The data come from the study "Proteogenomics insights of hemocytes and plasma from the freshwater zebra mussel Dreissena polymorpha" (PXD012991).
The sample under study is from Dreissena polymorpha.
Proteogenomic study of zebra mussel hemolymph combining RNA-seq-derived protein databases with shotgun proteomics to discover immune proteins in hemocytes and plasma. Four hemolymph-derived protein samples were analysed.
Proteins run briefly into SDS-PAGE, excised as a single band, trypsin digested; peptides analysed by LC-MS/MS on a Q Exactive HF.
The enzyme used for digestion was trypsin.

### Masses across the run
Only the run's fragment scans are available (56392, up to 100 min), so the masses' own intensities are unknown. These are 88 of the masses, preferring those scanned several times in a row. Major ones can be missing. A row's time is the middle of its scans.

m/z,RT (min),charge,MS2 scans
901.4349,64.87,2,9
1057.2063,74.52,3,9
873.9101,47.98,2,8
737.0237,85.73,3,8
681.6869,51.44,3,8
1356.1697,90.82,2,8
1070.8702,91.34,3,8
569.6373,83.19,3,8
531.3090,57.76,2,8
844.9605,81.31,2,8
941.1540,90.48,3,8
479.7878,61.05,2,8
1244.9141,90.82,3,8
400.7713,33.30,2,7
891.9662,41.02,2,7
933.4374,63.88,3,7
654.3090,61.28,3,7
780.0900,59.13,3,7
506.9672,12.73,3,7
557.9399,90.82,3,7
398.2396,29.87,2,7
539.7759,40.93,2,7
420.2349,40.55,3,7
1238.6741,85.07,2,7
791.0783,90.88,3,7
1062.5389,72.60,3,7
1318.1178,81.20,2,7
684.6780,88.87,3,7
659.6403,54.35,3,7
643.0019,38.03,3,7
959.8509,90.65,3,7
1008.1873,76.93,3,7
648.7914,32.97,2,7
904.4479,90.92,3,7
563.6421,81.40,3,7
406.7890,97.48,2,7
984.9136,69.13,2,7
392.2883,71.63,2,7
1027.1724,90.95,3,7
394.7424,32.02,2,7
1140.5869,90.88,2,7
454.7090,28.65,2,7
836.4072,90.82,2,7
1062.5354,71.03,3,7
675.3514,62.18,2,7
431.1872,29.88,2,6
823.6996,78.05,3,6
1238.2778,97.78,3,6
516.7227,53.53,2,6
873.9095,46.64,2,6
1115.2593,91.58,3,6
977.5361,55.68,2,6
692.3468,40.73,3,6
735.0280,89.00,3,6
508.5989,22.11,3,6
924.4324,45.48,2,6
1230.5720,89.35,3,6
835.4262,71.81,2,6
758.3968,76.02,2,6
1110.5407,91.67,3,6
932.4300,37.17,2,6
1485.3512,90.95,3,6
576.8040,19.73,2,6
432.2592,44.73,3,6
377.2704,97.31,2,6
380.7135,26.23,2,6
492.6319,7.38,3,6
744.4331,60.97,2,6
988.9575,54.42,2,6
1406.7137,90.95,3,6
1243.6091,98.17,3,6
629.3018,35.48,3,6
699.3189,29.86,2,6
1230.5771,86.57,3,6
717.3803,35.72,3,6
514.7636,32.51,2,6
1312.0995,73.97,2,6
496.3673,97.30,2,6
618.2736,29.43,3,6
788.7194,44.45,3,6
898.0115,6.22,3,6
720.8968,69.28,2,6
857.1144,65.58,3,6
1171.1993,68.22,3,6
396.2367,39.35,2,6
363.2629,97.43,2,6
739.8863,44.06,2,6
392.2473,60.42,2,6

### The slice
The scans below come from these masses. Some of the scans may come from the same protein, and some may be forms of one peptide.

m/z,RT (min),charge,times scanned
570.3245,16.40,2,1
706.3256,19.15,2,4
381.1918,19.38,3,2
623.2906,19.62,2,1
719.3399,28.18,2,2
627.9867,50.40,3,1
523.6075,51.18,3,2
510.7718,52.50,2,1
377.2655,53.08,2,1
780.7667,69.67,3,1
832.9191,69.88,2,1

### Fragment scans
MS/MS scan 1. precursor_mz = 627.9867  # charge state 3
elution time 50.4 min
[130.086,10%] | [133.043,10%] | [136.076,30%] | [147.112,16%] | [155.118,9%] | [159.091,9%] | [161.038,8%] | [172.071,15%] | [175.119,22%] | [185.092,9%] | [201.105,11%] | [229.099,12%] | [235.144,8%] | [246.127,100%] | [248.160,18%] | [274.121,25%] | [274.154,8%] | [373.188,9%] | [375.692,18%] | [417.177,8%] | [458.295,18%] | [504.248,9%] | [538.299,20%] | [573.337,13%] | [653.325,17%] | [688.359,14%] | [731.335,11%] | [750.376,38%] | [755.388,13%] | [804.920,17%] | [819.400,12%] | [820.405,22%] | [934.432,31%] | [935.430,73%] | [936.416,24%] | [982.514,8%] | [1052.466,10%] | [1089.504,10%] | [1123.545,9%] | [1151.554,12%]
Likeliest peptide: C(+57.02)IVYNRPGSEFTPLTK (0.90)
From: Acyl-CoA synthetase short-chain family member 3, mitochondrial (DPMN_006445, A0A9D4MUK6)
Peak labels:
[130.086,10%] [y1-NH3] | [133.043,10%] [a1] | [136.076,30%] [imm(Y)] | [147.112,16%] [y1] | [155.118,9%] [none] | [159.091,9%] [none] | [161.038,8%] [none] | [172.071,15%] [none] | [175.119,22%] [none] | [185.092,9%] [none] | [201.105,11%] [none] | [229.099,12%] [none] | [235.144,8%] [none] | [246.127,100%] [a2] | [248.160,18%] [y2] | [274.121,25%] [b2] | [274.154,8%] [none] | [373.188,9%] [b3] | [375.692,18%] [none] | [417.177,8%] [none] | [458.295,18%] [y4] | [504.248,9%] [none] | [538.299,20%] [none] | [573.337,13%] [none] | [653.325,17%] [none] | [688.359,14%] [none] | [731.335,11%] [none] | [750.376,38%] [none] | [755.388,13%] [y13^2+] | [804.920,17%] [y14^2+] | [819.400,12%] [none] | [820.405,22%] [none] | [934.432,31%] [none] | [935.430,73%] [none] | [936.416,24%] [none] | [982.514,8%] [none] | [1052.466,10%] [none] | [1089.504,10%] [none] | [1123.545,9%] [none] | [1151.554,12%] [none]

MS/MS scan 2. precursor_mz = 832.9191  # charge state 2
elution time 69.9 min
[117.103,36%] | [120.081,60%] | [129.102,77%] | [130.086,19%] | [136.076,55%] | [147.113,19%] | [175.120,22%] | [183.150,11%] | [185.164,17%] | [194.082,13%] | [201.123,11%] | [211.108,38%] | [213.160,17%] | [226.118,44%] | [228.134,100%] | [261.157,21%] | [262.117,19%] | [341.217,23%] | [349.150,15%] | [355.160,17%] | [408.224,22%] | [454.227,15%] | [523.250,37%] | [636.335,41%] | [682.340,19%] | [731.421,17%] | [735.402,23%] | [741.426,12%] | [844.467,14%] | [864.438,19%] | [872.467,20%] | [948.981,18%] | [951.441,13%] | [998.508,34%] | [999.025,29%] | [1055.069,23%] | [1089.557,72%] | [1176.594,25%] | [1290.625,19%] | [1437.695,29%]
Likeliest peptide: VQFNSPQEVLDFNK (0.99)
From: Beta-lactamase-related domain-containing protein (DPMN_097360, A0A9D4LB03)
Peak labels:
[117.103,36%] [none] | [120.081,60%] [imm(F)] | [129.102,77%] [y1-H2O] | [130.086,19%] [y1-NH3] | [136.076,55%] [none] | [147.113,19%] [y1] | [175.120,22%] [none] | [183.150,11%] [none] | [185.164,17%] [int VL-CO] | [194.082,13%] [none] | [201.123,11%] [none] | [211.108,38%] [b2-NH3] | [213.160,17%] [int VL] | [226.118,44%] [int PQ] | [228.134,100%] [b2] | [261.157,21%] [y2] | [262.117,19%] [int FN] | [341.217,23%] [none] | [349.150,15%] [int FNS] | [355.160,17%] [int PQE] | [408.224,22%] [y3] | [454.227,15%] [int PQEV] | [523.250,37%] [y4] | [636.335,41%] [y5] | [682.340,19%] [int PQEVLD] | [731.421,17%] [none] | [735.402,23%] [y6] | [741.426,12%] [none] | [844.467,14%] [none] | [864.438,19%] [y7] | [872.467,20%] [none] | [948.981,18%] [none] | [951.441,13%] [none] | [998.508,34%] [none] | [999.025,29%] [none] | [1055.069,23%] [none] | [1089.557,72%] [y9] | [1176.594,25%] [y10] | [1290.625,19%] [y11] | [1437.695,29%] [y12]

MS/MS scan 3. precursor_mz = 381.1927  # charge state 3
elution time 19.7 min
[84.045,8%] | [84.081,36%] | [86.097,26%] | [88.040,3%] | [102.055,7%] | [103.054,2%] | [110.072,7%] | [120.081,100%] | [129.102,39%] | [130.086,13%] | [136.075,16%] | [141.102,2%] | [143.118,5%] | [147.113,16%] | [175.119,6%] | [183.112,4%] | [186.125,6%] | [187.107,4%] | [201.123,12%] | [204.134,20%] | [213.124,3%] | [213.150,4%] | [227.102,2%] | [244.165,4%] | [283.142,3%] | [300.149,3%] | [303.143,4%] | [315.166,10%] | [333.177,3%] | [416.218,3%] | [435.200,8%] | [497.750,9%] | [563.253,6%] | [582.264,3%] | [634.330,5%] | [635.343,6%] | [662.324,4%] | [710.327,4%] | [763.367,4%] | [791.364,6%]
Likeliest peptide: FYRDQVEGK (0.99)
From: Beta-lactamase-related domain-containing protein (DPMN_097360, A0A9D4LB03)
Peak labels:
[84.045,8%] [imm(E-H2O)] | [84.081,36%] [imm(K-NH3)] | [86.097,26%] [none] | [88.040,3%] [imm(D)] | [102.055,7%] [imm(E)] | [103.054,2%] [none] | [110.072,7%] [none] | [120.081,100%] [imm(F)] | [129.102,39%] [y1-H2O] | [130.086,13%] [y1-NH3] | [136.075,16%] [imm(Y)] | [141.102,2%] [none] | [143.118,5%] [none] | [147.113,16%] [y1] | [175.119,6%] [none] | [183.112,4%] [none] | [186.125,6%] [y2-H2O] | [187.107,4%] [y2-NH3] | [201.123,12%] [none] | [204.134,20%] [y2] | [213.124,3%] [none] | [213.150,4%] [none] | [227.102,2%] [none] | [244.165,4%] [none] | [283.142,3%] [a2] | [300.149,3%] [none] | [303.143,4%] [none] | [315.166,10%] [y3-H2O] | [333.177,3%] [y3] | [416.218,3%] [y7^2+] | [435.200,8%] [int YRD] | [497.750,9%] [y8^2+] | [563.253,6%] [int YRDQ] | [582.264,3%] [b4] | [634.330,5%] [none] | [635.343,6%] [none] | [662.324,4%] [none] | [710.327,4%] [b5] | [763.367,4%] [none] | [791.364,6%] [none]

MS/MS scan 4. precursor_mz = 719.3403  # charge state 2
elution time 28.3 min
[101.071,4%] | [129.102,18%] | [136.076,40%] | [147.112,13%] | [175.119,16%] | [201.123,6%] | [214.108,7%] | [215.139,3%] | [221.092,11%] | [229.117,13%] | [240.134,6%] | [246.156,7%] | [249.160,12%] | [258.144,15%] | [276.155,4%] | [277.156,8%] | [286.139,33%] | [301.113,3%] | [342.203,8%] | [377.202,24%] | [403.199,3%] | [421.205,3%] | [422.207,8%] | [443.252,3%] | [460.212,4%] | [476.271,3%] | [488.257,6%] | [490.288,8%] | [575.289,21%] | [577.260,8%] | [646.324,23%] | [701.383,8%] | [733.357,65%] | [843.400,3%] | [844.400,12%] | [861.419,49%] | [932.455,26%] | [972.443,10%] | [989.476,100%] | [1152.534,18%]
Likeliest peptide: GDLYGAQSASNQAR (0.99)
From: Proline-rich transmembrane protein 1 (DPMN_149565, A0A9D4FG29)
Peak labels:
[101.071,4%] [imm(Q)] | [129.102,18%] [none] | [136.076,40%] [imm(Y)] | [147.112,13%] [none] | [175.119,16%] [y1] | [201.123,6%] [int DL-CO] | [214.108,7%] [none] | [215.139,3%] [none] | [221.092,11%] [int YG] | [229.117,13%] [int DL] | [240.134,6%] [none] | [246.156,7%] [y2] | [249.160,12%] [int LY-CO] | [258.144,15%] [a3] | [276.155,4%] [none] | [277.156,8%] [int LY] | [286.139,33%] [b3] | [301.113,3%] [none] | [342.203,8%] [none] | [377.202,24%] [none] | [403.199,3%] [none] | [421.205,3%] [none] | [422.207,8%] [y8-H2O^2+] | [443.252,3%] [none] | [460.212,4%] [none] | [476.271,3%] [none] | [488.257,6%] [y4] | [490.288,8%] [none] | [575.289,21%] [y5] | [577.260,8%] [b6] | [646.324,23%] [y6] | [701.383,8%] [none] | [733.357,65%] [y7] | [843.400,3%] [y8-H2O] | [844.400,12%] [none] | [861.419,49%] [y8] | [932.455,26%] [y9] | [972.443,10%] [y10-NH3] | [989.476,100%] [y10] | [1152.534,18%] [y11]

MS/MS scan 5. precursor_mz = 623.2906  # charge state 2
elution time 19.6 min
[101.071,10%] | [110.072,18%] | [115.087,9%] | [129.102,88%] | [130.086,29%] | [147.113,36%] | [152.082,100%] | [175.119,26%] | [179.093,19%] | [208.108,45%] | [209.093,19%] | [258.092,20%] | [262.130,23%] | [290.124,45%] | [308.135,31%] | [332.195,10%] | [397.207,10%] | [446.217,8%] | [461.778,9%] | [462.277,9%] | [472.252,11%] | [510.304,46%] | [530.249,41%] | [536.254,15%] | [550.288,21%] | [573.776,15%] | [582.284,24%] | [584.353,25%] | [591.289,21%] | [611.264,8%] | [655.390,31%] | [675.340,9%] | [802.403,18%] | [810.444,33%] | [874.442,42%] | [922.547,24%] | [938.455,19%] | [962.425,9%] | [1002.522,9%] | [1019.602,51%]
Likeliest peptide: unassigned

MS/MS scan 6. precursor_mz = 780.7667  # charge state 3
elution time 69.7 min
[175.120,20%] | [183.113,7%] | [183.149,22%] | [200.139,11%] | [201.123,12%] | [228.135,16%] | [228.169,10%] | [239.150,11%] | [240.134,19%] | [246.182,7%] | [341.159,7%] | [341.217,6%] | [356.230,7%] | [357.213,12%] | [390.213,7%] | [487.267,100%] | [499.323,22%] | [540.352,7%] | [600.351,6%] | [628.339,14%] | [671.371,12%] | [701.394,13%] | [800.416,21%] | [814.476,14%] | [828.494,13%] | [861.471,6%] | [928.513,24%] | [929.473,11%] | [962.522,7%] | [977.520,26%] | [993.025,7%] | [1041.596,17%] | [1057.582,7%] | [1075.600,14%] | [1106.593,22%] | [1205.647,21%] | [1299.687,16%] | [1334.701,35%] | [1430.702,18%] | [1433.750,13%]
Likeliest peptide: KQVLALGTVMEEIKEGDGPVVK (0.99)
From: peptidylprolyl isomerase (DPMN_113710, A0A9D4KHZ7)
Peak labels:
[175.120,20%] [none] | [183.113,7%] [none] | [183.149,22%] [none] | [200.139,11%] [none] | [201.123,12%] [none] | [228.135,16%] [none] | [228.169,10%] [y2-H2O] | [239.150,11%] [b2-H2O] | [240.134,19%] [b2-NH3] | [246.182,7%] [y2] | [341.159,7%] [none] | [341.217,6%] [int QVL] | [356.230,7%] [b3] | [357.213,12%] [none] | [390.213,7%] [none] | [487.267,100%] [none] | [499.323,22%] [y5] | [540.352,7%] [b5] | [600.351,6%] [none] | [628.339,14%] [none] | [671.371,12%] [y7] | [701.394,13%] [none] | [800.416,21%] [y8] | [814.476,14%] [none] | [828.494,13%] [none] | [861.471,6%] [none] | [928.513,24%] [y9] | [929.473,11%] [none] | [962.522,7%] [none] | [977.520,26%] [none] | [993.025,7%] [y19^2+] | [1041.596,17%] [b10] | [1057.582,7%] [none] | [1075.600,14%] [none] | [1106.593,22%] [y21^2+] | [1205.647,21%] [none] | [1299.687,16%] [b12] | [1334.701,35%] [none] | [1430.702,18%] [y13] | [1433.750,13%] [none]

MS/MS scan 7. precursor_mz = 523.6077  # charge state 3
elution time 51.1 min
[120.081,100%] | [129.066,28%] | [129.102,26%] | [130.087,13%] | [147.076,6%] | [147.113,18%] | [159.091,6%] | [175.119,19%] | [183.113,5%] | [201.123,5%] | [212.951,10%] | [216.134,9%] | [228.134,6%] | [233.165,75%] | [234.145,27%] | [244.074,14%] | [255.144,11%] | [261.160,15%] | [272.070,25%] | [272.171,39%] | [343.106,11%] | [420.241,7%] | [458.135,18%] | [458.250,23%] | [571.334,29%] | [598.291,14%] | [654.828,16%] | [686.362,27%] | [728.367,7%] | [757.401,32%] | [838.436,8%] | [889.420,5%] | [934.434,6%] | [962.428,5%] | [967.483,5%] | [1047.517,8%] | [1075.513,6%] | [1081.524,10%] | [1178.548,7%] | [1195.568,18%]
Likeliest peptide: LFINNEFRDSVSK (0.99)
From: aldehyde dehydrogenase (NAD(+)) (DPMN_103504, A0A9D4HA63)
Peak labels:
[120.081,100%] [imm(F)] | [129.066,28%] [none] | [129.102,26%] [y1-H2O] | [130.087,13%] [y1-NH3] | [147.076,6%] [none] | [147.113,18%] [y1] | [159.091,6%] [none] | [175.119,19%] [none] | [183.113,5%] [none] | [201.123,5%] [none] | [212.951,10%] [none] | [216.134,9%] [y2-H2O] | [228.134,6%] [int IN] | [233.165,75%] [a2] | [234.145,27%] [y2] | [244.074,14%] [none] | [255.144,11%] [none] | [261.160,15%] [b2] | [272.070,25%] [none] | [272.171,39%] [none] | [343.106,11%] [none] | [420.241,7%] [y4] | [458.135,18%] [none] | [458.250,23%] [none] | [571.334,29%] [none] | [598.291,14%] [y10^2+] | [654.828,16%] [y11^2+] | [686.362,27%] [none] | [728.367,7%] [y12^2+] | [757.401,32%] [none] | [838.436,8%] [y7] | [889.420,5%] [none] | [934.434,6%] [none] | [962.428,5%] [none] | [967.483,5%] [y8] | [1047.517,8%] [none] | [1075.513,6%] [none] | [1081.524,10%] [y9] | [1178.548,7%] [y10-NH3] | [1195.568,18%] [y10]

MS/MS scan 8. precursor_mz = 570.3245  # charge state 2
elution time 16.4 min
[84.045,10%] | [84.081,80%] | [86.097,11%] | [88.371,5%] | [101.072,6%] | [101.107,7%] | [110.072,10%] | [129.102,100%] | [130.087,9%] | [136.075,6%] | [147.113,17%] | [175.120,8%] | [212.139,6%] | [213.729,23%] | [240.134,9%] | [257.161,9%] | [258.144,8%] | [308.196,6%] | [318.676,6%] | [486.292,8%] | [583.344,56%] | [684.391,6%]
Likeliest peptide: KQQATPPLEK (0.99)
From: peptidylprolyl isomerase (DPMN_113710, A0A9D4KHZ7)
Peak labels:
[84.045,10%] [imm(E-H2O)] | [84.081,80%] [imm(K-NH3)] | [86.097,11%] [imm(L/I)] | [88.371,5%] [none] | [101.072,6%] [imm(Q)] | [101.107,7%] [a1] | [110.072,10%] [none] | [129.102,100%] [y1-H2O] | [130.087,9%] [y1-NH3] | [136.075,6%] [none] | [147.113,17%] [y1] | [175.120,8%] [none] | [212.139,6%] [none] | [213.729,23%] [none] | [240.134,9%] [b2-NH3] | [257.161,9%] [b2] | [258.144,8%] [y2-H2O] | [308.196,6%] [int PPL] | [318.676,6%] [b6-H2O^2+] | [486.292,8%] [y4] | [583.344,56%] [y5] | [684.391,6%] [y6]

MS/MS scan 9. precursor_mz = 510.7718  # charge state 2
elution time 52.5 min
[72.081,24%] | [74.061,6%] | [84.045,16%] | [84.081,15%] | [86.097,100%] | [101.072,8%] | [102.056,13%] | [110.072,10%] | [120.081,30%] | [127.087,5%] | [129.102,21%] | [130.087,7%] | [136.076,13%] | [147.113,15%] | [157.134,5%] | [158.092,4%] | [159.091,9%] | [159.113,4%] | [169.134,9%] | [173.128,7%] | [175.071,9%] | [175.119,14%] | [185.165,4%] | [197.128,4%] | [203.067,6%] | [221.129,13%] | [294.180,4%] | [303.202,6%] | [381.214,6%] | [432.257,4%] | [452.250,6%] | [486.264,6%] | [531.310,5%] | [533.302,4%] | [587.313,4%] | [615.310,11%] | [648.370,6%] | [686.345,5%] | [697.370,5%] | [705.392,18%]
Likeliest peptide: DSIGPVASFK (0.99)
From: Acyl-CoA synthetase short-chain family member 3, mitochondrial (DPMN_006445, A0A9D4MUK6)
Peak labels:
[72.081,24%] [imm(V)] | [74.061,6%] [none] | [84.045,16%] [none] | [84.081,15%] [imm(K-NH3)] | [86.097,100%] [imm(L/I)] | [101.072,8%] [none] | [102.056,13%] [none] | [110.072,10%] [none] | [120.081,30%] [imm(F)] | [127.087,5%] [none] | [129.102,21%] [y1-H2O] | [130.087,7%] [y1-NH3] | [136.076,13%] [none] | [147.113,15%] [y1] | [157.134,5%] [none] | [158.092,4%] [none] | [159.091,9%] [none] | [159.113,4%] [none] | [169.134,9%] [int PV-CO] | [173.128,7%] [none] | [175.071,9%] [a2] | [175.119,14%] [none] | [185.165,4%] [none] | [197.128,4%] [int PV] | [203.067,6%] [b2] | [221.129,13%] [none] | [294.180,4%] [y2] | [303.202,6%] [none] | [381.214,6%] [y3] | [432.257,4%] [none] | [452.250,6%] [y4] | [486.264,6%] [none] | [531.310,5%] [none] | [533.302,4%] [y5-H2O] | [587.313,4%] [none] | [615.310,11%] [none] | [648.370,6%] [y6] | [686.345,5%] [none] | [697.370,5%] [none] | [705.392,18%] [y7]

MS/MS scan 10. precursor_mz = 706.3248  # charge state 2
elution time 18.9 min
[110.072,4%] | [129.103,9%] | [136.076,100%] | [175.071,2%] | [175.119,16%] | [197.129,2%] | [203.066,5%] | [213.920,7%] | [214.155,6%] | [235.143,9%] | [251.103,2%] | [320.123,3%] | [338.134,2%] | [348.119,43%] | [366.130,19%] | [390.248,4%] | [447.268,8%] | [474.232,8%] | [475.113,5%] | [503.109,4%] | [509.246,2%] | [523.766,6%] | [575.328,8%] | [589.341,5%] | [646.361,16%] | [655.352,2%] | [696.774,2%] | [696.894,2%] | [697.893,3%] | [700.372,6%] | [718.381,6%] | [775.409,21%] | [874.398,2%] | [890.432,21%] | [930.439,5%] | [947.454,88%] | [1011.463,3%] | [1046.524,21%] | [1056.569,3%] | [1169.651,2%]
Likeliest peptide: SYDVPDNGLEFR (0.35); else anything else (0.65)
From: Uncharacterized protein (DPMN_125347, A0A9D4GUZ2), if the peptide is right
Peak labels:
[110.072,4%] [none] | [129.103,9%] [none] | [136.076,100%] [imm(Y)] | [175.071,2%] [none] | [175.119,16%] [y1] | [197.129,2%] [int VP] | [203.066,5%] [none] | [213.920,7%] [none] | [214.155,6%] [none] | [235.143,9%] [none] | [251.103,2%] [b2] | [320.123,3%] [none] | [338.134,2%] [a3] | [348.119,43%] [b3-H2O] | [366.130,19%] [b3] | [390.248,4%] [none] | [447.268,8%] [none] | [474.232,8%] [y8^2+] | [475.113,5%] [none] | [503.109,4%] [none] | [509.246,2%] [none] | [523.766,6%] [y9^2+] | [575.328,8%] [none] | [589.341,5%] [none] | [646.361,16%] [none] | [655.352,2%] [none] | [696.774,2%] [none] | [696.894,2%] [none] | [697.893,3%] [none] | [700.372,6%] [none] | [718.381,6%] [none] | [775.409,21%] [none] | [874.398,2%] [none] | [890.432,21%] [none] | [930.439,5%] [none] | [947.454,88%] [y8] | [1011.463,3%] [none] | [1046.524,21%] [y9] | [1056.569,3%] [none] | [1169.651,2%] [none]

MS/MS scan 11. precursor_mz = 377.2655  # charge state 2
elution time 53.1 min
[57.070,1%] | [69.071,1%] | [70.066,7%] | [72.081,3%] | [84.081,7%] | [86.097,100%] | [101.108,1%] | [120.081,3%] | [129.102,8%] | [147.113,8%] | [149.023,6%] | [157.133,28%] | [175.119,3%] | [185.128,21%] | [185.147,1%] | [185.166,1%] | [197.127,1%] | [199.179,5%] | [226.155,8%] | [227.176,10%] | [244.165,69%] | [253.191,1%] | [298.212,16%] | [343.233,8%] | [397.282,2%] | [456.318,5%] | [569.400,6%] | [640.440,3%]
Likeliest peptide: LAILVPK (0.99)
From: Acyl-CoA synthetase short-chain family member 3, mitochondrial (DPMN_006445, A0A9D4MUK6)
Peak labels:
[57.070,1%] [none] | [69.071,1%] [none] | [70.066,7%] [imm(P)] | [72.081,3%] [imm(V)] | [84.081,7%] [imm(K-NH3)] | [86.097,100%] [imm(L/I)] | [101.108,1%] [imm(K)] | [120.081,3%] [none] | [129.102,8%] [y1-H2O] | [147.113,8%] [y1] | [149.023,6%] [none] | [157.133,28%] [a2] | [175.119,3%] [none] | [185.128,21%] [b2] | [185.147,1%] [none] | [185.166,1%] [none] | [197.127,1%] [int VP] | [199.179,5%] [int IL-CO] | [226.155,8%] [y2-H2O] | [227.176,10%] [int IL] | [244.165,69%] [y2] | [253.191,1%] [none] | [298.212,16%] [b3] | [343.233,8%] [y3] | [397.282,2%] [int AILV] | [456.318,5%] [y4] | [569.400,6%] [y5] | [640.440,3%] [y6]

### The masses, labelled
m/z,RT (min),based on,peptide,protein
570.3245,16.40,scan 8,KQQATPPLEK,peptidylprolyl isomerase (A0A9D4KHZ7)
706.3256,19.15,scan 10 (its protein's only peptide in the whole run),SYDVPDNGLEFR (only a guess),"Uncharacterized protein (A0A9D4GUZ2), if the peptide is right (rests on one peptide)"
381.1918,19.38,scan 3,FYRDQVEGK,Beta-lactamase-related domain-containing protein (A0A9D4LB03)
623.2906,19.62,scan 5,no label,-
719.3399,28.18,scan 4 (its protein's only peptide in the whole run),GDLYGAQSASNQAR,Proline-rich transmembrane protein 1 (A0A9D4FG29) (rests on one peptide)
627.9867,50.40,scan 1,C(+57.02)IVYNRPGSEFTPLTK,"Acyl-CoA synthetase short-chain family member 3, mitochondrial (A0A9D4MUK6)"
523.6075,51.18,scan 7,LFINNEFRDSVSK,aldehyde dehydrogenase (NAD(+)) (A0A9D4HA63)
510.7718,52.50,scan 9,DSIGPVASFK,"Acyl-CoA synthetase short-chain family member 3, mitochondrial (A0A9D4MUK6)"
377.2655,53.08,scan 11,LAILVPK,"Acyl-CoA synthetase short-chain family member 3, mitochondrial (A0A9D4MUK6)"
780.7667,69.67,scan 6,KQVLALGTVMEEIKEGDGPVVK,peptidylprolyl isomerase (A0A9D4KHZ7)
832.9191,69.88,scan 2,VQFNSPQEVLDFNK,Beta-lactamase-related domain-containing protein (A0A9D4LB03)

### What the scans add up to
- Scans 1, 9 and 11: 3 peptides of Acyl-CoA synthetase short-chain family member 3, mitochondrial (DPMN_006445, A0A9D4MUK6). These scans cover residues 245-260 and 620-636 of its 687 residues.
- Scans 2 and 3: 2 peptides of Beta-lactamase-related domain-containing protein (DPMN_097360, A0A9D4LB03). These scans cover residues 507-515 and 521-534 of its 583 residues.
- Scans 6 and 8: 2 peptides of peptidylprolyl isomerase (DPMN_113710, A0A9D4KHZ7). These scans cover residues 251-260 and 385-406 of its 495 residues.